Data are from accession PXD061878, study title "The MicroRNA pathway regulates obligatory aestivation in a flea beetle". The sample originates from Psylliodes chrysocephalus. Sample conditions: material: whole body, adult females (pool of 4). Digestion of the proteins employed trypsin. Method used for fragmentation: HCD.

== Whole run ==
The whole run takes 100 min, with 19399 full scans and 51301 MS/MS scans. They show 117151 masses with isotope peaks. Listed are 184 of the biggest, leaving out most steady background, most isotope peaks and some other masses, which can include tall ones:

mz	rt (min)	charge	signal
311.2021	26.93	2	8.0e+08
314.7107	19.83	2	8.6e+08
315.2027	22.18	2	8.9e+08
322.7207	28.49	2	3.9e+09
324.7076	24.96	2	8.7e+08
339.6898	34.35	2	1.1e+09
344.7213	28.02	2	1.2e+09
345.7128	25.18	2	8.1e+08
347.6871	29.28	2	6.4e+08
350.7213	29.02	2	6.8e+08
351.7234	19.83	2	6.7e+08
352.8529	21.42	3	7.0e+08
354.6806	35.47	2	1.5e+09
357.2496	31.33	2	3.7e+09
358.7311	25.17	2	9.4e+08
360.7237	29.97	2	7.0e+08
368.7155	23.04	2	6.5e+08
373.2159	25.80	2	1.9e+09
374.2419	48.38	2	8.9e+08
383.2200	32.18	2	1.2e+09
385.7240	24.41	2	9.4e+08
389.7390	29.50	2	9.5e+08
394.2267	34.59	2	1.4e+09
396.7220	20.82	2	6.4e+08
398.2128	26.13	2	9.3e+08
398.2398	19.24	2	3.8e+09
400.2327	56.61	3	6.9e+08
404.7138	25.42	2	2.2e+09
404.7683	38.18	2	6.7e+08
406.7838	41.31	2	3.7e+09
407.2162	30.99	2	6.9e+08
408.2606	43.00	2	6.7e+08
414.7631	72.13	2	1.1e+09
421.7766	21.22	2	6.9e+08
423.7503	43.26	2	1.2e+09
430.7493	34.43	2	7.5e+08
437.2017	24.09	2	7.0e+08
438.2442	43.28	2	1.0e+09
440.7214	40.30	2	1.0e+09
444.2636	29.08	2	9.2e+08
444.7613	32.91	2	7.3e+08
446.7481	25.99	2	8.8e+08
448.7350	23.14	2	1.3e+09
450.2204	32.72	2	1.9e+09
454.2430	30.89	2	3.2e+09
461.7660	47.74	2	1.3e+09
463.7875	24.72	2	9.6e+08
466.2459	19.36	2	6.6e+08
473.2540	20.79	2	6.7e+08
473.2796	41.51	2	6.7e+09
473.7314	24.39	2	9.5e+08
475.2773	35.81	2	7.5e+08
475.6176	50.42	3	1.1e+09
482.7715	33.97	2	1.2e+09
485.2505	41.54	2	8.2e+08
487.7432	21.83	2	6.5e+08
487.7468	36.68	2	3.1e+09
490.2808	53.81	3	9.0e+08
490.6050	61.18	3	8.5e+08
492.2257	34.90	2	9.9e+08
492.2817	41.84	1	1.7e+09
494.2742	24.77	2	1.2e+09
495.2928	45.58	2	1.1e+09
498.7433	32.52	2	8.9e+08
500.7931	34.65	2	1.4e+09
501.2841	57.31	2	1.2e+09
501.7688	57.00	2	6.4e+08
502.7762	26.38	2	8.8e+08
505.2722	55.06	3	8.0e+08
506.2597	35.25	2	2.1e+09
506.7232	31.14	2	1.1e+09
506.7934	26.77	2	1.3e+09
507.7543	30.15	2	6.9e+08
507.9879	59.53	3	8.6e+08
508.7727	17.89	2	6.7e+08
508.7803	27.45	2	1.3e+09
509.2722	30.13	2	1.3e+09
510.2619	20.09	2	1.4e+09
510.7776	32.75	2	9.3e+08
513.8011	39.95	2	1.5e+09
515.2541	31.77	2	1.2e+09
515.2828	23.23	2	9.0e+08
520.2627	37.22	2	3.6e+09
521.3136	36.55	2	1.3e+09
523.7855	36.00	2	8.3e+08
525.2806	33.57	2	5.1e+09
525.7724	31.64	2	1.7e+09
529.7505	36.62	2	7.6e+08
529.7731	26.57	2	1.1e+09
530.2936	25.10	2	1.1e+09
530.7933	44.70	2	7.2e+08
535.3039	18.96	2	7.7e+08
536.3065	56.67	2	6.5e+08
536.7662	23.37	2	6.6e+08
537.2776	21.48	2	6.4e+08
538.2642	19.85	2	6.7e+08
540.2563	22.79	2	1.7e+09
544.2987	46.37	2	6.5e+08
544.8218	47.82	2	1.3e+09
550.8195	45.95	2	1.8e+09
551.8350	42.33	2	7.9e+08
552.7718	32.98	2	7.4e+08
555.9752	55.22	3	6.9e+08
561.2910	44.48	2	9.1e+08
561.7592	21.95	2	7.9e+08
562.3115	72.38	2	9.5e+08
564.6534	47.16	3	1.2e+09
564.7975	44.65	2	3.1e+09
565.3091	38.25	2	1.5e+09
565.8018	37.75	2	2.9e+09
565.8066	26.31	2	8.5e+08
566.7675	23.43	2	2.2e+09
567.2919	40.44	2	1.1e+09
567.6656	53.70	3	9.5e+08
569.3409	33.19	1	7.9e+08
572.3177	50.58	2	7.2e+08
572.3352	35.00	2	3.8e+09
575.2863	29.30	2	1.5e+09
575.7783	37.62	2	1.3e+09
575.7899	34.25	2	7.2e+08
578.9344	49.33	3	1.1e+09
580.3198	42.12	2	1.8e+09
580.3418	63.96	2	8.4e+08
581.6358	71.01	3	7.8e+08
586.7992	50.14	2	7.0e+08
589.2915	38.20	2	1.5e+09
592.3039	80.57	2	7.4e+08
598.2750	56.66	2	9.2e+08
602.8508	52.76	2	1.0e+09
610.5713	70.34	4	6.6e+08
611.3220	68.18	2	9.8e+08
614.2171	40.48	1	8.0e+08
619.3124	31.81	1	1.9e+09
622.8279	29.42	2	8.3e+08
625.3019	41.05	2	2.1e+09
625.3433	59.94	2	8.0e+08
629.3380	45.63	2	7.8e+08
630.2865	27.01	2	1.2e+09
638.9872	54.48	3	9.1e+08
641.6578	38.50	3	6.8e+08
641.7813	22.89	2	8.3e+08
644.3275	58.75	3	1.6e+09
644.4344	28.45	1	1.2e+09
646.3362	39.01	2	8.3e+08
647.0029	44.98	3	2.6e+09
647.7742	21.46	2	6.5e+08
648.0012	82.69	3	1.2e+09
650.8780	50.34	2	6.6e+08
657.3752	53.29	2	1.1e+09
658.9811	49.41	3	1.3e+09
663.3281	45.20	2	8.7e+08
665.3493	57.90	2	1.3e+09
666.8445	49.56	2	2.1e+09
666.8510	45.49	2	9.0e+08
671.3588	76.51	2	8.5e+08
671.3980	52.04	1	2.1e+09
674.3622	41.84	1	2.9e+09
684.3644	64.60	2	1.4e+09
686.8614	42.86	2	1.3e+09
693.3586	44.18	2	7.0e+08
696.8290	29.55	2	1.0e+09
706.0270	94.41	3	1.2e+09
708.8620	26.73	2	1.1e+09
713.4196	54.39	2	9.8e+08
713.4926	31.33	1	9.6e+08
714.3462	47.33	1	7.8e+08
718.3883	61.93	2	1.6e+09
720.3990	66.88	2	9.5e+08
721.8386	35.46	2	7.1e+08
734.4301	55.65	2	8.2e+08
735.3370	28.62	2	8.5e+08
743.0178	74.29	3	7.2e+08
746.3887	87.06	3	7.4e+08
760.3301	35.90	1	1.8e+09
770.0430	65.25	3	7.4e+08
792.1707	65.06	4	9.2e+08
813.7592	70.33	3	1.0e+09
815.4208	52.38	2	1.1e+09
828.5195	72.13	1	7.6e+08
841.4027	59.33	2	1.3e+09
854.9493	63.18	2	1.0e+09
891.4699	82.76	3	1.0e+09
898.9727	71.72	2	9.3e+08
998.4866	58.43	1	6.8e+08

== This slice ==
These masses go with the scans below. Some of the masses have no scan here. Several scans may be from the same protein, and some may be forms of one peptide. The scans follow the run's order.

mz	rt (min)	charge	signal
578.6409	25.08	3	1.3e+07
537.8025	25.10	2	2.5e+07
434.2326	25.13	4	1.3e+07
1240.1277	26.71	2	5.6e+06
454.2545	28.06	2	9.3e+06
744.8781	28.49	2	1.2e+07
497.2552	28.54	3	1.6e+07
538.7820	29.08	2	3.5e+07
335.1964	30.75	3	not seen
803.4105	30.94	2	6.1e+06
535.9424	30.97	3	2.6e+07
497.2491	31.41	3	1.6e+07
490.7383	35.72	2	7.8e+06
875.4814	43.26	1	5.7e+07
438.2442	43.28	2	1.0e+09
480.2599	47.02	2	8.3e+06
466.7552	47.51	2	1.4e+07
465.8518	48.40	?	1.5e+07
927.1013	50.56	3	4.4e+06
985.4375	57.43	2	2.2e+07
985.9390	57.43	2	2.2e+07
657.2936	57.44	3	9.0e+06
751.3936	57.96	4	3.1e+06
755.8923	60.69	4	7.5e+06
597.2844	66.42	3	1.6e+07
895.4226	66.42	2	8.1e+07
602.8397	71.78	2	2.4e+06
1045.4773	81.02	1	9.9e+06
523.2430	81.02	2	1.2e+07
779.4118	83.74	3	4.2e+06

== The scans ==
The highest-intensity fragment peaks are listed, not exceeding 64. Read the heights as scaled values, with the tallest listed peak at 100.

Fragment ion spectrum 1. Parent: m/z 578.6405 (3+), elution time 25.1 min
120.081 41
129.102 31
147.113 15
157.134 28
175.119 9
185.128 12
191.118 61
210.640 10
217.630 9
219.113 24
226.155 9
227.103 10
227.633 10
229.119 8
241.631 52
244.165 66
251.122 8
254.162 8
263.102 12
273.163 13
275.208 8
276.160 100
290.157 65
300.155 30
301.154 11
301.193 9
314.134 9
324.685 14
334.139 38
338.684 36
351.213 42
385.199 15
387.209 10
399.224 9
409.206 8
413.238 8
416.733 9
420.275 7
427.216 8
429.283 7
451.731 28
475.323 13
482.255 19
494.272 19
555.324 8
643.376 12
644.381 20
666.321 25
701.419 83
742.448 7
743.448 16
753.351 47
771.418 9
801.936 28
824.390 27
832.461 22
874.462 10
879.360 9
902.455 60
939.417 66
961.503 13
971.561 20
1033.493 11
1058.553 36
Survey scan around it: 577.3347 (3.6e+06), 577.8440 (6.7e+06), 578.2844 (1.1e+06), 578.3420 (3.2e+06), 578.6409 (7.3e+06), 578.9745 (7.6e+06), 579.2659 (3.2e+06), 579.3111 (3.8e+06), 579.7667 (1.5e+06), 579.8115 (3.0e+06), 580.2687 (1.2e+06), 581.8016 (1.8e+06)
Annotation: 147.113 [y1], 275.208 [y2], 475.323 [y4], 701.419 [y6], 351.213 [y6 2+], 832.461 [y7], 416.733 [y7 2+], 961.503 [y8], 1058.553 [y9], 801.936 [y14 2+], 385.199 [b3], 482.255 [b4], 241.631 [b4 2+], 290.157 [b5 2+], 338.684 [b6 2+], 387.209 [b7 2+], 902.455 [b8], 451.731 [b8 2+], 1033.493 [b9], 129.102 [y1-H2O], 874.462 [a8], 314.134 [internal PES], 427.216 [internal PESL]
Peptide call: MPRPPPPEMPESLKK (confident)
From: Phosphate carrier protein, mitochondrial (PSYICH_LOCUS10492, A0A9P0CVK1)
Apparently also in the isolation window: AIDLVVDKPGK, 2+, precursor 577.84. Ions: 185.128 [b2], 300.155 [b3], 413.238 [b4], 429.283 [y4], 643.376 [y6], 742.448 [y7]

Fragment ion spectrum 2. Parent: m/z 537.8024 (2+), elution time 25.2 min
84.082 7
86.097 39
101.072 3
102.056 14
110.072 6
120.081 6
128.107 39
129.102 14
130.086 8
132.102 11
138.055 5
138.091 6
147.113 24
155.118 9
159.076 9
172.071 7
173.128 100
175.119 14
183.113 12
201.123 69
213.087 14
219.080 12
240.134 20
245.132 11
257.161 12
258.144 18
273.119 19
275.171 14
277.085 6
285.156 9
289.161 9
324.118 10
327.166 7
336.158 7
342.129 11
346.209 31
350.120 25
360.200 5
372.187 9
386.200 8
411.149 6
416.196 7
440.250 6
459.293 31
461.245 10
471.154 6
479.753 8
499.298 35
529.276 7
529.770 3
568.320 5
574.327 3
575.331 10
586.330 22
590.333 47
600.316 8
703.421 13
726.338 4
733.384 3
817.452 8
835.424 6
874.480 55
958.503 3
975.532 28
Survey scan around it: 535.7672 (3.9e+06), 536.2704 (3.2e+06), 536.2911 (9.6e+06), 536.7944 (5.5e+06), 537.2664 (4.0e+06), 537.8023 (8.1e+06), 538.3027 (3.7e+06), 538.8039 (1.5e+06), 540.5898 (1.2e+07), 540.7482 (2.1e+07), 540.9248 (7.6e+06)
Annotation: 147.113 [y1], 275.171 [y2], 346.209 [y3], 459.293 [y4], 590.333 [y5], 703.421 [y6], 817.452 [y7], 874.480 [y8], 975.532 [y9], 201.123 [b2], 258.144 [b3], 372.187 [b4], 129.102 [y1-H2O], 130.086 [y1-NH3], 257.161 [y2-H2O], 958.503 [y9-NH3], 479.753 [y9-NH3 2+], 183.113 [b2-H2O], 240.134 [b3-H2O], 173.128 [a2], 159.076 [internal TG], 172.071 [internal GN], 245.132 [internal IM], 273.119 [internal TGN], 285.156 [internal GNI], 416.196 [internal GNIM], 84.082 [Imm-K-NH3], 86.097 [Imm-L/I], 101.072 [Imm-Q]
Peptide call: VTGNIMLAQK (confident)
From: Peroxisomal multifunctional enzyme type 2 (PSYICH_LOCUS8535, A0A9P0GF57)

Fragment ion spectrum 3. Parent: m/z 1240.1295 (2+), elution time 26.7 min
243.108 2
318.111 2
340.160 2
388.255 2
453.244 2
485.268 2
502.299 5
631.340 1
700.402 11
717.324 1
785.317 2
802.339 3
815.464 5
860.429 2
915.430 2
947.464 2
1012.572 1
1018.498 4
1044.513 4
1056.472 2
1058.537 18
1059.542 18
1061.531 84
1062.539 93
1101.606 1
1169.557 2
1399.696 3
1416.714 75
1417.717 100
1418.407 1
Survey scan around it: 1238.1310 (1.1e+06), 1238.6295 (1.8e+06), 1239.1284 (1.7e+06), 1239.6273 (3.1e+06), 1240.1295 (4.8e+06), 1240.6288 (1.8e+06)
Annotation: nothing assigned
Peptide call: not identified

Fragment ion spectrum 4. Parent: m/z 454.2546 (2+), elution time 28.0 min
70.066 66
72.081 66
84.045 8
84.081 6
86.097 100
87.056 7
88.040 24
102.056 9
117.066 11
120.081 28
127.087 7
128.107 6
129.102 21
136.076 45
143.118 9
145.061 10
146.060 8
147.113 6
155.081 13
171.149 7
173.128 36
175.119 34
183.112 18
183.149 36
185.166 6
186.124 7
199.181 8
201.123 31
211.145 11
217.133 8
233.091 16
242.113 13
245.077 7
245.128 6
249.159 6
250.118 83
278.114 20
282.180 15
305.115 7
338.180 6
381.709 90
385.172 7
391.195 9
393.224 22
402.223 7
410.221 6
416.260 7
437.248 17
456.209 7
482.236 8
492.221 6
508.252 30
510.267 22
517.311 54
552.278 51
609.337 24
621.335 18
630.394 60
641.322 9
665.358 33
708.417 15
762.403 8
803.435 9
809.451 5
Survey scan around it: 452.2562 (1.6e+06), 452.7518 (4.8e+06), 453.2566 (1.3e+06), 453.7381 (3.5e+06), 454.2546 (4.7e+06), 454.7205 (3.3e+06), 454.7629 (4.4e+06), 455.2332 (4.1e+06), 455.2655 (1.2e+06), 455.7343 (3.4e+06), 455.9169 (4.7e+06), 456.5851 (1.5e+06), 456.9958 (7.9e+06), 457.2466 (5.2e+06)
Annotation: 175.119 [y1], 416.260 [y3], 517.311 [y4], 630.394 [y5], 278.114 [b2], 391.195 [b3], 87.056 [a1], 250.118 [a2], 84.045 [Imm-Q-NH3], 86.097 [Imm-L/I], 136.076 [Imm-Y]
Peptide call: NYLTQLR (fairly confident)
From: Actin-related protein 2/3 complex subunit 3 (PSYICH_LOCUS12778, A0A9P0CZ02)

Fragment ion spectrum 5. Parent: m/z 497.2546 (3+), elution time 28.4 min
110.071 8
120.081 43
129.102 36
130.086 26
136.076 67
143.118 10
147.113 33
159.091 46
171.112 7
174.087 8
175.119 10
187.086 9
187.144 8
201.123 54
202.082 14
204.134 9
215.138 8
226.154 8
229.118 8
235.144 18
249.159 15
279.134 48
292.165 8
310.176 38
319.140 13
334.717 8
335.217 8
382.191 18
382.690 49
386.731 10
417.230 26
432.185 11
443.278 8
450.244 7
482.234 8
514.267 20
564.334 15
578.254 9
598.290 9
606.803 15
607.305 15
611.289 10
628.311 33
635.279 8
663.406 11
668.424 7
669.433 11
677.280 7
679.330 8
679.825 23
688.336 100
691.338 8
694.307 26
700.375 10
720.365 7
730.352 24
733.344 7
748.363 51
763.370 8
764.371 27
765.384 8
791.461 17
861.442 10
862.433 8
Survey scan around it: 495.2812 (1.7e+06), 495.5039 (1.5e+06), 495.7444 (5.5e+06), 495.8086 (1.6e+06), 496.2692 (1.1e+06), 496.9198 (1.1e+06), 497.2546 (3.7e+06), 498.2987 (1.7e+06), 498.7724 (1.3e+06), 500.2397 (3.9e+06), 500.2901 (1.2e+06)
Annotation: 147.113 [y1], 310.176 [y2], 514.267 [y4], 628.311 [y5], 606.803 [y10 2+], 688.336 [y11 2+], 691.338 [b5], 748.363 [b6], 861.442 [b7], 129.102 [y1-H2O], 130.086 [y1-NH3], 292.165 [y2-H2O], 611.289 [y5-NH3], 598.290 [y10-NH3 2+], 679.330 [y11-H2O 2+], 679.825 [y11-NH3 2+], 730.352 [b6-H2O], 249.159 [a2], 720.365 [a6], 143.118 [internal GL-CO], 171.112 [internal GL], 319.140 [internal NGF], 578.254 [internal YREE], 120.081 [Imm-F], 136.076 [Imm-Y], 607.305 [y10 2+ 13C]
Peptide call: IYREEGLNGFYK as its M+1 isotope (confident)
From: Phosphate carrier protein, mitochondrial (PSYICH_LOCUS10492, A0A9P0CVK1)

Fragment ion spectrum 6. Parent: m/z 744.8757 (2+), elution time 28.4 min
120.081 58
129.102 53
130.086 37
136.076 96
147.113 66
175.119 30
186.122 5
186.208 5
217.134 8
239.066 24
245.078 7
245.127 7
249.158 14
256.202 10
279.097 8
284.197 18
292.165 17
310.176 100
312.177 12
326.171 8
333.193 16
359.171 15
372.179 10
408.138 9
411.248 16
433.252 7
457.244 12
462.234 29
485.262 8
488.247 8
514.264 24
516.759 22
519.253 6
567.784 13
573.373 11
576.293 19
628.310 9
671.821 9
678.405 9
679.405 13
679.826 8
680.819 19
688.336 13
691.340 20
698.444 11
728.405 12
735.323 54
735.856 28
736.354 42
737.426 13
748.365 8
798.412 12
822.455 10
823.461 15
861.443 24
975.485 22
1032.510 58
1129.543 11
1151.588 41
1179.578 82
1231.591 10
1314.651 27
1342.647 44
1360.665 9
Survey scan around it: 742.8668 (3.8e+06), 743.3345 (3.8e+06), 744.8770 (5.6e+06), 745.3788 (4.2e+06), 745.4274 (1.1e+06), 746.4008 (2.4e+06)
Annotation: 147.113 [y1], 310.176 [y2], 457.244 [y3], 514.264 [y4], 628.310 [y5], 798.412 [y7], 688.336 [y11 2+], 433.252 [b3], 691.340 [b5], 748.365 [b6], 861.443 [b7], 975.485 [b8], 488.247 [b8 2+], 1032.510 [b9], 516.759 [b9 2+], 1179.578 [b10], 1342.647 [b11], 671.821 [b11 2+], 129.102 [y1-H2O], 130.086 [y1-NH3], 292.165 [y2-H2O], 679.826 [y11-NH3 2+], 249.158 [a2], 1151.588 [a10], 1314.651 [a11], 736.354 [p-NH3 2+], 120.081 [Imm-F], 136.076 [Imm-Y]
Peptide call: IYREEGLNGFYK (confident)
From: Phosphate carrier protein, mitochondrial (PSYICH_LOCUS10492, A0A9P0CVK1)

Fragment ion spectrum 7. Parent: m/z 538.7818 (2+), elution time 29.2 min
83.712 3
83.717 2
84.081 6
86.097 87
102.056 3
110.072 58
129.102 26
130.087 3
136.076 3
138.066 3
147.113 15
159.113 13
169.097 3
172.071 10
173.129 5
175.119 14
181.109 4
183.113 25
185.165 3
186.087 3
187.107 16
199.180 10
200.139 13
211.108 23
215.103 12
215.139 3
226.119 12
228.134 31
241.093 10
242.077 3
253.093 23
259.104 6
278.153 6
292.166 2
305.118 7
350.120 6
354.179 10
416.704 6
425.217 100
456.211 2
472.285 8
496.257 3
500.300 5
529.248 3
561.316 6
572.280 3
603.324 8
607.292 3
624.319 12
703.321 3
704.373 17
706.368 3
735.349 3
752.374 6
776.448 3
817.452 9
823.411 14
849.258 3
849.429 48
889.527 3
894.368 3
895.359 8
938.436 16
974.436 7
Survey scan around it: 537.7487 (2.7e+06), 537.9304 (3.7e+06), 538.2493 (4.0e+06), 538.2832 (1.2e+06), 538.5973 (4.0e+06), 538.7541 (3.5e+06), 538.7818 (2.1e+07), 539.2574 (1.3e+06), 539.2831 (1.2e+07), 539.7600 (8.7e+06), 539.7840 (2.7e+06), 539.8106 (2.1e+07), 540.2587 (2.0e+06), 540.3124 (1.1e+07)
Annotation: 147.113 [y1], 278.153 [y2], 425.217 [y3], 496.257 [y4], 624.319 [y5], 752.374 [y6], 849.429 [y7], 228.134 [b2], 129.102 [y1-H2O], 130.087 [y1-NH3], 607.292 [y5-NH3], 735.349 [y6-NH3], 416.704 [y7-NH3 2+], 211.108 [b2-NH3], 200.139 [a2], 226.119 [internal PQ], 354.179 [internal PQQ], 572.280 [internal PQQAF], 703.321 [internal PQQAFM], 84.081 [Imm-K-NH3], 86.097 [Imm-L/I]
Peptide call: LNPQQAFMK (confident)
From: Peroxisomal multifunctional enzyme type 2 (PSYICH_LOCUS8535, A0A9P0GF57)
Apparently also in the isolation window: NGSLTMSPLR, 2+, precursor 538.28. Ions: 172.071 [b2], 175.119 [y1], 259.104 [b3], 472.285 [y4], 603.324 [y5], 704.373 [y6]

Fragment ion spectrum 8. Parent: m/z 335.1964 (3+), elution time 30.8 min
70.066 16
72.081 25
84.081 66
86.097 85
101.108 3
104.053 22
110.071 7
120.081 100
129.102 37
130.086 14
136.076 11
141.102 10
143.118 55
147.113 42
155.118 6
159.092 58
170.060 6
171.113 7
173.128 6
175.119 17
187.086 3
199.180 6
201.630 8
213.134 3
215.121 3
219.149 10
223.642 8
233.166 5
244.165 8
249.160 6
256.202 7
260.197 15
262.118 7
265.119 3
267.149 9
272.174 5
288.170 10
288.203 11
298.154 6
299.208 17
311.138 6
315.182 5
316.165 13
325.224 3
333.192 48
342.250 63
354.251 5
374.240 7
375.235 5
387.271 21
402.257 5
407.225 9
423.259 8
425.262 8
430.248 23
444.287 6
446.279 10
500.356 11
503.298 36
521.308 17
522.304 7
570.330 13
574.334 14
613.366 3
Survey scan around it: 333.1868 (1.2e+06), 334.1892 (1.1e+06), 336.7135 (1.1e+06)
Annotation: 147.113 [y1], 333.192 [y2], 446.279 [y3], 223.642 [y3 2+], 503.298 [y4], 574.334 [y5], 299.208 [b3], 430.248 [b4], 129.102 [y1-H2O], 130.086 [y1-NH3], 315.182 [y2-H2O], 316.165 [y2-NH3], 141.102 [b3-H2O 2+], 101.108 [a1], 84.081 [Imm-K-NH3], 86.097 [Imm-L/I], 104.053 [Imm-M], 159.092 [Imm-W]
Peptide call: KLGMAGLWK (confident)
From: Phosphate carrier protein, mitochondrial (PSYICH_LOCUS10492, A0A9P0CVK1)

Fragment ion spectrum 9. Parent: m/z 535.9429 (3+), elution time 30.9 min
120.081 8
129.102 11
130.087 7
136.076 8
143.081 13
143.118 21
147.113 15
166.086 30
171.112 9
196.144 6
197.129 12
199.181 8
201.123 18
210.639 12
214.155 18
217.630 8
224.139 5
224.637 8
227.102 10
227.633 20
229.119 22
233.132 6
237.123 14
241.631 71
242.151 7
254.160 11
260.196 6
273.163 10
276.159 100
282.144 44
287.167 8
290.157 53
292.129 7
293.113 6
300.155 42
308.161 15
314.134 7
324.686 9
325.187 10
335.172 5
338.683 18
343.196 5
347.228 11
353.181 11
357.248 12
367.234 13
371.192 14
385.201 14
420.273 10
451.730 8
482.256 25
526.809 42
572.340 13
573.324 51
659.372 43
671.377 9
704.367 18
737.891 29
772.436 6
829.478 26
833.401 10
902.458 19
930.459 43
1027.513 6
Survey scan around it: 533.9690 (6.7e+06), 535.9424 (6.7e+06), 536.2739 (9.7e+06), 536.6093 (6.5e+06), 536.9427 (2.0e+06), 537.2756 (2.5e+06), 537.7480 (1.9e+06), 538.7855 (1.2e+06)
Relative to scan 1, the neutral mass is about 128.09 Da lighter. Shared peaks include that scan's b3, b4, b4 2+, b5 2+, b6 2+, b8, b8 2+ and y1. Shifted by that mass, divided by the ion's charge: that scan's y4 to 347.228 (y3 here), y6 to 573.324 (y5 here), y6 2+ to 287.167 (y5 2+ here), y7 to 704.367 (y6 here), y8 to 833.401 (y7 here).
Annotation: 147.113 [y1], 260.196 [y2], 347.228 [y3], 573.324 [y5], 287.167 [y5 2+], 704.367 [y6], 833.401 [y7], 930.459 [y8], 1027.513 [y9], 737.891 [y13 2+], 385.201 [b3], 482.256 [b4], 241.631 [b4 2+], 290.157 [b5 2+], 338.683 [b6 2+], 902.458 [b8], 451.730 [b8 2+], 129.102 [y1-H2O], 130.087 [y1-NH3], 314.134 [internal PES]
Peptide call: MPRPPPPEMPESLK (confident)
From: Phosphate carrier protein, mitochondrial (PSYICH_LOCUS10492, A0A9P0CVK1)
Apparently also in the isolation window: QLGISGASPLK, 2+, precursor 535.81. Ions: 242.151 [b2], 357.248 [y3], 572.340 [y6], 659.372 [y7], 829.478 [y9]

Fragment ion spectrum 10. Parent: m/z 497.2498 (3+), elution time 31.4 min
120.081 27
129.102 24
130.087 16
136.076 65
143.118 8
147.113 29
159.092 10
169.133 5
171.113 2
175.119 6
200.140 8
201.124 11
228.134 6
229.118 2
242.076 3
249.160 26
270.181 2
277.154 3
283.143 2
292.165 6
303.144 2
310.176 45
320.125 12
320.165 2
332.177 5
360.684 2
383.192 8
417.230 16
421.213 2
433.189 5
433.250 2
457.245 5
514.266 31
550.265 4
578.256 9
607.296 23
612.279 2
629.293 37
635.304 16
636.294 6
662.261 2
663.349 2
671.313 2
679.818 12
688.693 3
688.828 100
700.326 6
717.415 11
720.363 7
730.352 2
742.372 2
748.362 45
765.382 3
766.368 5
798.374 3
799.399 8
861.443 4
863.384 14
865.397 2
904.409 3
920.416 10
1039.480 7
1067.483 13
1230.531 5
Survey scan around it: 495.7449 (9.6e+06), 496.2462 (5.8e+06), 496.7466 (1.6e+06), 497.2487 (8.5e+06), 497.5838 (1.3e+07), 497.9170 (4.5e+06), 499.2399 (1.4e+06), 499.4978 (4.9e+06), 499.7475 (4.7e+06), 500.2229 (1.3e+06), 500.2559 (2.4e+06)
Relative to scan 6, the neutral mass is about 0.99 Da heavier. Shared peaks include scan 6's b6, b7, y1, y2, y3 and y4. Shifted by that mass, divided by the ion's charge: scan 6's y5 to 629.293, y7 to 799.399, y11 2+ to 688.828.
Annotation: 147.113 [y1], 310.176 [y2], 457.245 [y3], 514.266 [y4], 629.293 [y5], 742.372 [y6], 799.399 [y7], 607.296 [y10 2+], 688.828 [y11 2+], 277.154 [b2], 748.362 [b6], 861.443 [b7], 129.102 [y1-H2O], 130.087 [y1-NH3], 292.165 [y2-H2O], 1039.480 [y9-H2O], 679.818 [y11-H2O 2+], 730.352 [b6-H2O], 249.160 [a2], 720.363 [a6], 143.118 [internal GL-CO], 171.113 [internal GL], 201.124 [internal LN[Deamidated]-CO], 229.118 [internal LN[Deamidated]], 320.125 [internal N[Deamidated]GF], 578.256 [internal YREE], 120.081 [Imm-F], 136.076 [Imm-Y]
Peptide call: IYREEGLN[Deamidated]GFYK (confident)
From: Phosphate carrier protein, mitochondrial (PSYICH_LOCUS10492, A0A9P0CVK1)

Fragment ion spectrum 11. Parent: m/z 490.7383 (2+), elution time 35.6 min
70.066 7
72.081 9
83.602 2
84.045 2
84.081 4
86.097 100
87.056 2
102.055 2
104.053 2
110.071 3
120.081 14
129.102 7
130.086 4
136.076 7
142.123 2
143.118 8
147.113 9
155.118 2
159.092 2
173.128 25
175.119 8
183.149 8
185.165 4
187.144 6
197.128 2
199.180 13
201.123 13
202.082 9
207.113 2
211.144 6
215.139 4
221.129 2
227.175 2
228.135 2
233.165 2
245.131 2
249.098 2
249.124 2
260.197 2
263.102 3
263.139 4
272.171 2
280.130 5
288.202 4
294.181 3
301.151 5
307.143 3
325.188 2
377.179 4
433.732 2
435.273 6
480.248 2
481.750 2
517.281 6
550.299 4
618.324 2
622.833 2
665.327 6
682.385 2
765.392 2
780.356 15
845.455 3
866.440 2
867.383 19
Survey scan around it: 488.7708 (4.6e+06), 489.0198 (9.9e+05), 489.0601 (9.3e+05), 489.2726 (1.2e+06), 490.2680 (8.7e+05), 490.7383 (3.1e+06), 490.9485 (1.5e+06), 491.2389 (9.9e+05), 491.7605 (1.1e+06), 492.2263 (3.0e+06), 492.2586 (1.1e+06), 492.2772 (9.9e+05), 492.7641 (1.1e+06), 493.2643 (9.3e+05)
Annotation: 175.119 [y1], 288.202 [y2], 435.273 [y3], 550.299 [y4], 665.327 [y5], 780.356 [y6], 867.383 [y7], 201.123 [b2], 173.128 [a2], 263.102 [internal DF], 86.097 [Imm-L/I], 120.081 [Imm-F]
Peptide call: LSDDDFLR (confident)
From: Selenoprotein F (PSYICH_LOCUS7703, A0A9P0G8W9)

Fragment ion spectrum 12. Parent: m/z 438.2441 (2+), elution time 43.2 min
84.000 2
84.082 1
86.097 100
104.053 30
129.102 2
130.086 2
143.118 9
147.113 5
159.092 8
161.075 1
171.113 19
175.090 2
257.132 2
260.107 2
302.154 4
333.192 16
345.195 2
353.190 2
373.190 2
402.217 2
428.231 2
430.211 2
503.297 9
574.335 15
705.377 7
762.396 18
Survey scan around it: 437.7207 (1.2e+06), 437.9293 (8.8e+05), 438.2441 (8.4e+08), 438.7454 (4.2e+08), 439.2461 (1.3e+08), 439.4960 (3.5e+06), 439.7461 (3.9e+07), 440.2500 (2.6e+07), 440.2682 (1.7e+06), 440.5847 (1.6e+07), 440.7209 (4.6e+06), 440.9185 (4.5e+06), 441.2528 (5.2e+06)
Against scan 8, this peptide measures about 128.09 Da lighter. Shared peaks include scan 8's y1, y2, y4 and y5. Moved by the same mass: scan 8's b3 to 171.113 (b2 here), b4 to 302.154 (b3 here).
Annotation: 147.113 [y1], 333.192 [y2], 503.297 [y4], 574.335 [y5], 705.377 [y6], 353.190 [y6 2+], 762.396 [y7], 171.113 [b2], 302.154 [b3], 373.190 [b4], 430.211 [b5], 129.102 [y1-H2O], 130.086 [y1-NH3], 143.118 [a2], 345.195 [a4], 402.217 [a5], 260.107 [internal GMA], 428.231 [internal AGLW], 84.082 [Imm-K-NH3], 86.097 [Imm-L/I], 104.053 [Imm-M], 159.092 [Imm-W]
Peptide call: LGMAGLWK (confident)
From: Phosphate carrier protein, mitochondrial (PSYICH_LOCUS10492, A0A9P0CVK1)

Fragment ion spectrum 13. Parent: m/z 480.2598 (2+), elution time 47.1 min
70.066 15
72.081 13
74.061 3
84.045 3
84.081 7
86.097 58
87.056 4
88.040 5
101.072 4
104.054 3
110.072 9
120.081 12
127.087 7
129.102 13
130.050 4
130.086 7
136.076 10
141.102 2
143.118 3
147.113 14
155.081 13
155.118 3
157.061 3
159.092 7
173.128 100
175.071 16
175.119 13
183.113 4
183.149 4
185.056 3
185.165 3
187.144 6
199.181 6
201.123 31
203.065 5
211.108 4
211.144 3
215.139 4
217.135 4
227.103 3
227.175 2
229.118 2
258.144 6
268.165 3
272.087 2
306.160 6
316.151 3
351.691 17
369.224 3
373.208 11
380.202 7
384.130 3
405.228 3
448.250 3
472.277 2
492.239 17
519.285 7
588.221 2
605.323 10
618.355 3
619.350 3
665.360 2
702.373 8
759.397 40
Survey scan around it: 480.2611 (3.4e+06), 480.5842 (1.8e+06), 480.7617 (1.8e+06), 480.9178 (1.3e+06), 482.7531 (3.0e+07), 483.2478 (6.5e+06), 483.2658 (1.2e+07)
Annotation: 175.119 [y1], 306.160 [y2], 492.239 [y3], 605.323 [y4], 702.373 [y5], 351.691 [y5 2+], 759.397 [y6], 380.202 [y6 2+], 201.123 [b2], 258.144 [b3], 183.113 [b2-H2O], 173.128 [a2], 127.087 [internal GP-CO], 155.081 [internal GP], 183.149 [internal PL-CO], 211.144 [internal PL], 268.165 [internal LGP], 70.066 [Imm-P], 86.097 [Imm-L/I], 104.054 [Imm-M], 159.092 [Imm-W]
Peptide call: SLGPLWMR (confident)
From: a variant or close relative of Phosphate carrier protein, mitochondrial (PSYICH_LOCUS10492, A0A9P0CVK1)

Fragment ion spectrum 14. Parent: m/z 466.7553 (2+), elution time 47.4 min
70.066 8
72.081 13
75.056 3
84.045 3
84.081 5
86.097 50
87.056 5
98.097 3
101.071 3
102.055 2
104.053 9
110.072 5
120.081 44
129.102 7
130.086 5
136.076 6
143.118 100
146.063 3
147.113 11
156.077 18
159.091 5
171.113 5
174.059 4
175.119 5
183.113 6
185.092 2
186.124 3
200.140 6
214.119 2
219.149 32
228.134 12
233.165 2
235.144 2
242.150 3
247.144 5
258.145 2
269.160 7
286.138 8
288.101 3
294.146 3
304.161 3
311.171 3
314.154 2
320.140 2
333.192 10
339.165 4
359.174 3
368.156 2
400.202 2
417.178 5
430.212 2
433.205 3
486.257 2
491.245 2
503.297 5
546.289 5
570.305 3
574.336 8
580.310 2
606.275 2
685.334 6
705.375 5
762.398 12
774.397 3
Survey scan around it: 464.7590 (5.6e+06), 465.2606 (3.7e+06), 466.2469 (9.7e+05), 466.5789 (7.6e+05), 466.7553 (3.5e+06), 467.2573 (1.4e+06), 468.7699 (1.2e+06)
Relative to scan 12, the neutral mass is about 57.02 Da heavier. Recurring here: scan 12's y1, y2, y4, y5, y6 and y7. Shifted by that mass: scan 12's b2 to 228.134, b3 to 359.174, b4 to 430.212.
Annotation: 147.113 [y1], 333.192 [y2], 503.297 [y4], 574.336 [y5], 705.375 [y6], 762.398 [y7], 171.113 [b1], 228.134 [b2], 359.174 [b3], 430.212 [b4], 129.102 [y1-H2O], 130.086 [y1-NH3], 143.118 [a1], 200.140 [a2], 242.150 [internal AGL], 84.081 [Imm-K-NH3], 86.097 [Imm-L/I], 104.053 [Imm-M], 159.091 [Imm-W]
Peptide call: [Carbamidomethyl]-LGMAGLWK (fairly confident)
From: Phosphate carrier protein, mitochondrial (PSYICH_LOCUS10492, A0A9P0CVK1)

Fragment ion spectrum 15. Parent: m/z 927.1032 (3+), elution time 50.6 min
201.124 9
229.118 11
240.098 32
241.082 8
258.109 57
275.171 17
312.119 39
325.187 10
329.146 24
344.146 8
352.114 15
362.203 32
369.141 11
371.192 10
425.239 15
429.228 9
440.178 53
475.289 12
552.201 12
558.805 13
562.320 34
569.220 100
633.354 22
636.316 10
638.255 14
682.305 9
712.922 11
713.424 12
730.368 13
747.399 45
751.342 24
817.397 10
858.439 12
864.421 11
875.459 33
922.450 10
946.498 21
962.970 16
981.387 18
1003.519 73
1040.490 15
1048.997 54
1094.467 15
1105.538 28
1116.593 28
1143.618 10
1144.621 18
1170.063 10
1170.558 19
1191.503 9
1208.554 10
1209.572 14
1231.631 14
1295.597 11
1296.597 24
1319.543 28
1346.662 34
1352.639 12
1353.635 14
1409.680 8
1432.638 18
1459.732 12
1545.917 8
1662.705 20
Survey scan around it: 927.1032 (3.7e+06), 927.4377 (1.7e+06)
Annotation: nothing assigned
Peptide call: not identified

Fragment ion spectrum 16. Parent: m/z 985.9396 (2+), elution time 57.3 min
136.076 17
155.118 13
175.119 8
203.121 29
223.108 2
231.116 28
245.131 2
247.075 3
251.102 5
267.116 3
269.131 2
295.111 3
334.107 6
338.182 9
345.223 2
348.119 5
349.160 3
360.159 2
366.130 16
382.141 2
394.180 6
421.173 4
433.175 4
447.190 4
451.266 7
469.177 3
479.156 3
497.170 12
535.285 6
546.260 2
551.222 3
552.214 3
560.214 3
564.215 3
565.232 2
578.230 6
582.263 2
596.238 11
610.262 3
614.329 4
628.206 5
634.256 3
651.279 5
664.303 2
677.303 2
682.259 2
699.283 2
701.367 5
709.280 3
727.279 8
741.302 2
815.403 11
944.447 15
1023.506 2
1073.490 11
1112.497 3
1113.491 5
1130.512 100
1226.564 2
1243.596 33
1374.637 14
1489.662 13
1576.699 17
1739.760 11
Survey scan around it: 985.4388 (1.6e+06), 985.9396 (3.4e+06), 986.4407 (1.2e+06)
Annotation: 175.119 [y1], 338.182 [y2], 451.266 [y3], 614.329 [y4], 701.367 [y5], 815.403 [y6], 944.447 [y7], 1073.490 [y8], 1130.512 [y9], 1243.596 [y10], 1374.637 [y11], 1489.662 [y12], 1576.699 [y13], 1739.760 [y14], 231.116 [b2], 394.180 [b3], 596.238 [b5], 727.279 [b6], 1112.497 [y9-H2O], 1113.491 [y9-NH3], 1226.564 [y10-NH3], 578.230 [b5-H2O], 203.121 [a2], 699.283 [a6], 223.108 [internal YS-CO], 245.131 [internal MI], 247.075 [internal DM], 251.102 [internal YS], 267.116 [internal MY-CO], 295.111 [internal MY], 334.107 [internal SDM], 348.119 [internal YSD-H2O], 360.159 [internal DMI], 366.130 [internal YSD], 382.141 [internal MYS], 447.190 [internal SDMI], 497.170 [internal MYSD], 136.076 [Imm-Y]
Peptide call: VMYSDMIGEENSYLYR as its M+1 isotope (confident)
From: Phosphate carrier protein, mitochondrial (PSYICH_LOCUS10492, A0A9P0CVK1)

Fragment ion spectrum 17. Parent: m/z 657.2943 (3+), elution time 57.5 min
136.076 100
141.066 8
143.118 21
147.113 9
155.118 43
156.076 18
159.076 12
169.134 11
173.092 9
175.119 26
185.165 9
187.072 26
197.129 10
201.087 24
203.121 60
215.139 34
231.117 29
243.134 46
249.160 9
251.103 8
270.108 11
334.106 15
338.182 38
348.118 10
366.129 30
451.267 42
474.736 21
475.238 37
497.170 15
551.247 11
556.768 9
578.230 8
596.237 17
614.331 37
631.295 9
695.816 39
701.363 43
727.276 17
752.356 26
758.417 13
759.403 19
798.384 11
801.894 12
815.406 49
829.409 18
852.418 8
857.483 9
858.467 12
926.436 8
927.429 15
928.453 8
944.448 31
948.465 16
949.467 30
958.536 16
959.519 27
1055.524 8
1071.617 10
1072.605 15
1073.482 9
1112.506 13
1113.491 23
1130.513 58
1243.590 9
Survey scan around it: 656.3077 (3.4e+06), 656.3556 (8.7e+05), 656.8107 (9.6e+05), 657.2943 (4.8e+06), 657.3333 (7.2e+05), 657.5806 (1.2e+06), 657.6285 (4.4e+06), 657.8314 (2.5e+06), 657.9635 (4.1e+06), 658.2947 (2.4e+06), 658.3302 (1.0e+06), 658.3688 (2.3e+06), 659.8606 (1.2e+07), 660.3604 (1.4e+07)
Annotation: 175.119 [y1], 338.182 [y2], 451.267 [y3], 614.331 [y4], 701.363 [y5], 815.406 [y6], 944.448 [y7], 1073.482 [y8], 1130.513 [y9], 1243.590 [y10], 231.117 [b2], 596.237 [b5], 727.276 [b6], 798.384 [y6-NH3], 926.436 [y7-H2O], 927.429 [y7-NH3], 1112.506 [y9-H2O], 1113.491 [y9-NH3], 578.230 [b5-H2O], 203.121 [a2], 159.076 [internal GE-CO], 187.072 [internal GE], 251.103 [internal YS], 334.106 [internal SDM], 348.118 [internal YSD-H2O], 366.129 [internal YSD], 497.170 [internal MYSD], 136.076 [Imm-Y]
Peptide call: VMYSDMIGEENSYLYR (confident)
From: Phosphate carrier protein, mitochondrial (PSYICH_LOCUS10492, A0A9P0CVK1)

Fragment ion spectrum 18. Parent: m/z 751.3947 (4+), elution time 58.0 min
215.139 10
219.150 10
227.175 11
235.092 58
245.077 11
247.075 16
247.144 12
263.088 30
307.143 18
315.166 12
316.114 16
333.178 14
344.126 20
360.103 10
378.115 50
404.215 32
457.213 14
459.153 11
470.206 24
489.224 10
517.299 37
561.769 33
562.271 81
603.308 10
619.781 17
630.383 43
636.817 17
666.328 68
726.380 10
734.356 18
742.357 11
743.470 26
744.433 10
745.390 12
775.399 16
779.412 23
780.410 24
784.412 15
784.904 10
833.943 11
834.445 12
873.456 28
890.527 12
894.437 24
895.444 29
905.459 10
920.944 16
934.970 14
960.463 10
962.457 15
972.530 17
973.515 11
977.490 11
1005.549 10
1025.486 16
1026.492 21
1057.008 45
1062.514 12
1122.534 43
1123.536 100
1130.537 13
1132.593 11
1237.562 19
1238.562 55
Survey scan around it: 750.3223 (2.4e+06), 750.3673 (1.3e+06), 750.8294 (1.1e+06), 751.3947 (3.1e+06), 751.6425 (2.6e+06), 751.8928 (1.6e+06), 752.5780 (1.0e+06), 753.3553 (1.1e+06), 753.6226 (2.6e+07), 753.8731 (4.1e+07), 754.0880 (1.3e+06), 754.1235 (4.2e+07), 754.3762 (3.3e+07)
Annotation: 333.178 [y3], 404.215 [y4], 517.299 [y5], 630.383 [y6], 743.470 [y7], 890.527 [y8], 1005.549 [y9], 247.144 [b2], 784.412 [b15 2+], 833.943 [b16 2+], 934.970 [b18 2+], 1057.008 [b20 2+], 1130.537 [b21 2+], 315.166 [y3-H2O], 775.399 [b15-H2O 2+], 219.150 [a2], 360.103 [internal DED], 834.445 [b16 2+ 13C]
Peptide call: VFEGKPD[Dehydrated]GKPNTTLTVSDEDFLLLAEGK (doubtful); else VFEGKPDGKPNT[Dehydrated]TLTVSDEDFLLLAEGK (doubtful); else VFEGKPDGKPNTT[Dehydrated]LTVSDEDFLLLAEGK (doubtful); else VFEGKPDGKPNTTLT[Dehydrated]VSDEDFLLLAEGK (doubtful)
The peaks do not settle the modification site.
From: Peroxisomal multifunctional enzyme type 2 (PSYICH_LOCUS8535, A0A9P0GF57), if the peptide is right

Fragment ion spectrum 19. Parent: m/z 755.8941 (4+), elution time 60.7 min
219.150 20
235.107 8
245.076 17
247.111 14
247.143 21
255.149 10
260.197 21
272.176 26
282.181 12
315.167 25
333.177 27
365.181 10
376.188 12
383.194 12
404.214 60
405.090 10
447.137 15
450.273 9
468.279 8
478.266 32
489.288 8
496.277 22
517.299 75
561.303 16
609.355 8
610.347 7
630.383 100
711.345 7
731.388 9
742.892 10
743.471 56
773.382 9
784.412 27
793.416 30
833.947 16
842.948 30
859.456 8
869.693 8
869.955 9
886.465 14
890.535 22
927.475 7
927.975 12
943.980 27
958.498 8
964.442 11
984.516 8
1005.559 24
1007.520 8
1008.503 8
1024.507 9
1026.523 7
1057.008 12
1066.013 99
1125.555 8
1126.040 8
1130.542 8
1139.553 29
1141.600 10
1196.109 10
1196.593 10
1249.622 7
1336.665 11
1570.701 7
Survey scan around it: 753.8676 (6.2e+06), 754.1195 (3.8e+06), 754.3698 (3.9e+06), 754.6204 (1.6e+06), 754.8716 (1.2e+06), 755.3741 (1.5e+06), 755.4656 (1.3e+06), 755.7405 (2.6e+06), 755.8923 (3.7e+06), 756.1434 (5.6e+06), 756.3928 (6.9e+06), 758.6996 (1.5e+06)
Annotation: 333.177 [y3], 404.214 [y4], 517.299 [y5], 630.383 [y6], 743.471 [y7], 890.535 [y8], 1005.559 [y9], 1249.622 [y11], 1336.665 [y12], 247.143 [b2], 376.188 [b3], 561.303 [b5], 773.382 [b7], 958.498 [b9], 742.892 [b14 2+], 793.416 [b15 2+], 842.948 [b16 2+], 886.465 [b17 2+], 943.980 [b18 2+], 1008.503 [b19 2+], 1066.013 [b20 2+], 1139.553 [b21 2+], 315.167 [y3-H2O], 784.412 [b15-H2O 2+], 833.947 [b16-H2O 2+], 1057.008 [b20-H2O 2+], 1130.542 [b21-H2O 2+], 219.150 [a2], 1007.520 [p 3+], 245.076 [internal DE], 447.137 [internal SDED]
Peptide call: VFEGKPDGKPNTTLTVSDEDFLLLAEGK (confident)
From: Peroxisomal multifunctional enzyme type 2 (PSYICH_LOCUS8535, A0A9P0GF57)

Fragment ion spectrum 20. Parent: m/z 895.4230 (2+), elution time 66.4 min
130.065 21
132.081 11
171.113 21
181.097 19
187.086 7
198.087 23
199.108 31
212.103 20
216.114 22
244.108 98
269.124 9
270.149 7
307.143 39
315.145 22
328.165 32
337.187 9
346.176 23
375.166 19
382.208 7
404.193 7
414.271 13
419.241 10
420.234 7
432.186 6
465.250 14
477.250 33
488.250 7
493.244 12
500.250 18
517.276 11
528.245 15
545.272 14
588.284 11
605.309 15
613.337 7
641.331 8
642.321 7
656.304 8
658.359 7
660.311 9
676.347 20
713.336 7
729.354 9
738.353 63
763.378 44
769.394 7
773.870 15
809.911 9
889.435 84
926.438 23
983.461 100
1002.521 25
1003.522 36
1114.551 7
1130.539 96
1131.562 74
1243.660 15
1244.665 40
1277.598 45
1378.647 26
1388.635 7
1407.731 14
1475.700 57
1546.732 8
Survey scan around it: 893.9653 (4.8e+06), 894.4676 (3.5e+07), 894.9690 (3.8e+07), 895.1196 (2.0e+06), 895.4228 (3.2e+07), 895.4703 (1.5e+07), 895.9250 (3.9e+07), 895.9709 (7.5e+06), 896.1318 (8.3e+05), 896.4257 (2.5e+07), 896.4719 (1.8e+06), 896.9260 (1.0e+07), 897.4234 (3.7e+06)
Annotation: 307.143 [y2], 477.250 [y4], 605.309 [y5], 676.347 [y6], 763.378 [y7], 926.438 [y8], 983.461 [y9], 1130.539 [y10], 1277.598 [y11], 1378.647 [y12], 1475.700 [y13], 738.353 [y13 2+], 1546.732 [y14], 773.870 [y14 2+], 244.108 [b2], 315.145 [b3], 660.311 [b6], 588.284 [y5-NH3], 729.354 [y13-H2O 2+], 216.114 [a2], 171.113 [internal GL], 181.097 [internal PT-H2O], 199.108 [internal PT], 328.165 [internal PTF-H2O], 346.176 [internal PTF], 493.244 [internal PTFF]
Peptide call: GWAPTFFGYSAQGLC[Carbamidomethyl]K (confident)
From: Phosphate carrier protein, mitochondrial (PSYICH_LOCUS10492, A0A9P0CVK1)

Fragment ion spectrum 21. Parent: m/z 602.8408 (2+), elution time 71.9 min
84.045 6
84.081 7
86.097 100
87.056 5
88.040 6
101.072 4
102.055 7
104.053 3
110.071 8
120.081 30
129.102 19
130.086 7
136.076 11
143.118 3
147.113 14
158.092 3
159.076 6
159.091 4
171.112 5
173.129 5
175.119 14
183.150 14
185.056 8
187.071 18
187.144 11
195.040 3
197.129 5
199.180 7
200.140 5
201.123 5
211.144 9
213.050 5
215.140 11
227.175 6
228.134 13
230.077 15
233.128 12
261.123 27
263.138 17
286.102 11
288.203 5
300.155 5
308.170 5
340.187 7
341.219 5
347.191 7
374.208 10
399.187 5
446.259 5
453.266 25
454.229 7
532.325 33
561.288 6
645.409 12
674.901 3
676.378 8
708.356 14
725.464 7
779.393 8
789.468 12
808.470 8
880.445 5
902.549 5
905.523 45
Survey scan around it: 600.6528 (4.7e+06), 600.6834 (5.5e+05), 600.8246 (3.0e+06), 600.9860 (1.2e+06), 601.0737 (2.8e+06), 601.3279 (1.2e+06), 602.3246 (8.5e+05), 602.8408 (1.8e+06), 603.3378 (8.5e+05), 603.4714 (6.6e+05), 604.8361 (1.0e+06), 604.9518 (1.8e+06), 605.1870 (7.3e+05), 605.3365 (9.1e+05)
Annotation: nothing assigned
Peptide call: no reliable match

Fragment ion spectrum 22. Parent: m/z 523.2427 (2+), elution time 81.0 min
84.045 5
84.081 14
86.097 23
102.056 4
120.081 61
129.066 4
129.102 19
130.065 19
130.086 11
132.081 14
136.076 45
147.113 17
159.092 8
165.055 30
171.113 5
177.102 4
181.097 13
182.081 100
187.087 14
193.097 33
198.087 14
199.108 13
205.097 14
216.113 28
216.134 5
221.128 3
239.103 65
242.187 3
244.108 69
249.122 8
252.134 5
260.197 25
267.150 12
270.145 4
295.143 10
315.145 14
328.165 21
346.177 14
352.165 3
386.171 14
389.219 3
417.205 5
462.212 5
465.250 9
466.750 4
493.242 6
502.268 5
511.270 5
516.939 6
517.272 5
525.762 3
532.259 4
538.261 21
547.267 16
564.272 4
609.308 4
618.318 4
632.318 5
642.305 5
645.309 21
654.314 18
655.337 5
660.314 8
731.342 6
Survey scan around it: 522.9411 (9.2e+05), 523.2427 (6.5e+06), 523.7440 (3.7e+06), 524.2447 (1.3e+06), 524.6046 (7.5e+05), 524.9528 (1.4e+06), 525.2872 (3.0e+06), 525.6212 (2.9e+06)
Against scan 20, this peptide measures about 744.36 Da lighter. The peaks in common include scan 20's b2, b3 and b6. Shifted by that mass: that scan's y8 to 182.081 (y1 here), y9 to 239.103 (y2 here), y10 to 386.171 (y3 here), y13 to 731.342 (y6 here).
Annotation: 182.081 [y1], 239.103 [y2], 386.171 [y3], 731.342 [y6], 244.108 [b2], 315.145 [b3], 660.314 [b6], 642.305 [b6-H2O], 216.113 [a2], 632.318 [a6], 171.113 [internal PT-CO], 177.102 [internal FG-CO], 181.097 [internal PT-H2O], 199.108 [internal PT], 205.097 [internal FG], 221.128 [internal TF-CO], 249.122 [internal TF], 252.134 [internal APT-H2O], 267.150 [internal FF-CO], 270.145 [internal APT], 295.143 [internal FF], 328.165 [internal PTF-H2O], 346.177 [internal PTF], 352.165 [internal FFG], 493.242 [internal PTFF], 120.081 [Imm-F], 136.076 [Imm-Y], 159.092 [Imm-W]
Peptide call: GWAPTFFGY (confident)
From: Phosphate carrier protein, mitochondrial (PSYICH_LOCUS10492, A0A9P0CVK1)

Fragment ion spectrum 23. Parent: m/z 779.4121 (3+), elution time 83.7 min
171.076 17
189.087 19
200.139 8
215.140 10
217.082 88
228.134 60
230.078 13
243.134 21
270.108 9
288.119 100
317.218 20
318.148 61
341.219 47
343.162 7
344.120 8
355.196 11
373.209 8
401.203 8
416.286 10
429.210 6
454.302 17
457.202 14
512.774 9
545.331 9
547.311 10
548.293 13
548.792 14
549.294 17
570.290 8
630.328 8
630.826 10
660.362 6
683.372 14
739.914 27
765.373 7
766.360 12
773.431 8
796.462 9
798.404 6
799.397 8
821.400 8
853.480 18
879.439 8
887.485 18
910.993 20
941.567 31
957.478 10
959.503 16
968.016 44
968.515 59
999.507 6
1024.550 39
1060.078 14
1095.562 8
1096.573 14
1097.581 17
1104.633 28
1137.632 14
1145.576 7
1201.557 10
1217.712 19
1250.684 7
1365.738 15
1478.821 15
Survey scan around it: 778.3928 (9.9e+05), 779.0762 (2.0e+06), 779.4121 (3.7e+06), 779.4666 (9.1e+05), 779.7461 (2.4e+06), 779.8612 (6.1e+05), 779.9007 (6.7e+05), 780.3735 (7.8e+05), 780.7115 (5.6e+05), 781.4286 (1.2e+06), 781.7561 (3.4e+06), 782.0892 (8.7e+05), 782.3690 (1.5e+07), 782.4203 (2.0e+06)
Annotation: nothing assigned
Peptide call: no confident match

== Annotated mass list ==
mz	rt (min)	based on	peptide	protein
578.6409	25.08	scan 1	MPRPPPPEMPESLKK	Phosphate carrier protein, mitochondrial (A0A9P0CVK1)
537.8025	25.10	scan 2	VTGNIMLAQK	Peroxisomal multifunctional enzyme type 2 (A0A9P0GF57)
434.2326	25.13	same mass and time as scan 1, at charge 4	MPRPPPPEMPESLKK	Phosphate carrier protein, mitochondrial (A0A9P0CVK1)
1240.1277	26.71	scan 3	unassigned	-
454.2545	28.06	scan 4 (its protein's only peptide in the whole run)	NYLTQLR	Actin-related protein 2/3 complex subunit 3 (A0A9P0CZ02) (rests on one peptide)
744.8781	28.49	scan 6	IYREEGLNGFYK	Phosphate carrier protein, mitochondrial (A0A9P0CVK1)
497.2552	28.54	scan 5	IYREEGLNGFYK as its M+1 isotope	Phosphate carrier protein, mitochondrial (A0A9P0CVK1)
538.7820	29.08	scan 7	LNPQQAFMK	Peroxisomal multifunctional enzyme type 2 (A0A9P0GF57)
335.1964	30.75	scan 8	KLGMAGLWK	Phosphate carrier protein, mitochondrial (A0A9P0CVK1)
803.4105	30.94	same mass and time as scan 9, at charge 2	MPRPPPPEMPESLK	Phosphate carrier protein, mitochondrial (A0A9P0CVK1)
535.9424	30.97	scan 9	MPRPPPPEMPESLK	Phosphate carrier protein, mitochondrial (A0A9P0CVK1)
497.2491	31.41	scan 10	IYREEGLN[Deamidated]GFYK	Phosphate carrier protein, mitochondrial (A0A9P0CVK1)
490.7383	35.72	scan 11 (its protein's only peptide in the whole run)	LSDDDFLR	Selenoprotein F (A0A9P0G8W9) (rests on one peptide)
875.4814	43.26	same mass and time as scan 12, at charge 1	LGMAGLWK	Phosphate carrier protein, mitochondrial (A0A9P0CVK1)
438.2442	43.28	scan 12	LGMAGLWK	Phosphate carrier protein, mitochondrial (A0A9P0CVK1)
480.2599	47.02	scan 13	SLGPLWMR	a variant or close relative of Phosphate carrier protein, mitochondrial (A0A9P0CVK1)
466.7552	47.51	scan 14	[Carbamidomethyl]-LGMAGLWK	Phosphate carrier protein, mitochondrial (A0A9P0CVK1)
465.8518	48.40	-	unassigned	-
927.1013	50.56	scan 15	unassigned	-
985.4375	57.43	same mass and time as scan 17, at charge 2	VMYSDMIGEENSYLYR	Phosphate carrier protein, mitochondrial (A0A9P0CVK1)
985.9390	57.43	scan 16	VMYSDMIGEENSYLYR as its M+1 isotope	Phosphate carrier protein, mitochondrial (A0A9P0CVK1)
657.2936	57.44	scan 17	VMYSDMIGEENSYLYR	Phosphate carrier protein, mitochondrial (A0A9P0CVK1)
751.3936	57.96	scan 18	VFEGKPD[Dehydrated]GKPNTTLTVSDEDFLLLAEGK (only a guess)	Peroxisomal multifunctional enzyme type 2 (A0A9P0GF57), if the peptide is right
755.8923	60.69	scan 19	VFEGKPDGKPNTTLTVSDEDFLLLAEGK	Peroxisomal multifunctional enzyme type 2 (A0A9P0GF57)
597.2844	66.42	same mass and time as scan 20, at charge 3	GWAPTFFGYSAQGLC[Carbamidomethyl]K	Phosphate carrier protein, mitochondrial (A0A9P0CVK1)
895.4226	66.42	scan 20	GWAPTFFGYSAQGLC[Carbamidomethyl]K	Phosphate carrier protein, mitochondrial (A0A9P0CVK1)
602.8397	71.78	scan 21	unassigned	-
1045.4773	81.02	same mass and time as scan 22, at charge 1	GWAPTFFGY	Phosphate carrier protein, mitochondrial (A0A9P0CVK1)
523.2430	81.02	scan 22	GWAPTFFGY	Phosphate carrier protein, mitochondrial (A0A9P0CVK1)
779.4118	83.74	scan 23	unassigned	-

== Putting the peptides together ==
- Scans 1, 5, 6, 8, 9, 10, 12, 13, 14, 16, 17, 20 and 22: 9 peptides of Phosphate carrier protein, mitochondrial (PSYICH_LOCUS10492, A0A9P0CVK1) or of its close relatives.
- Scans 2, 7 and 19: 3 peptides of Peroxisomal multifunctional enzyme type 2 (PSYICH_LOCUS8535, A0A9P0GF57). These scans cover residues 657-693 and 698-707 of its 719 residues. Scan 18 may belong here too.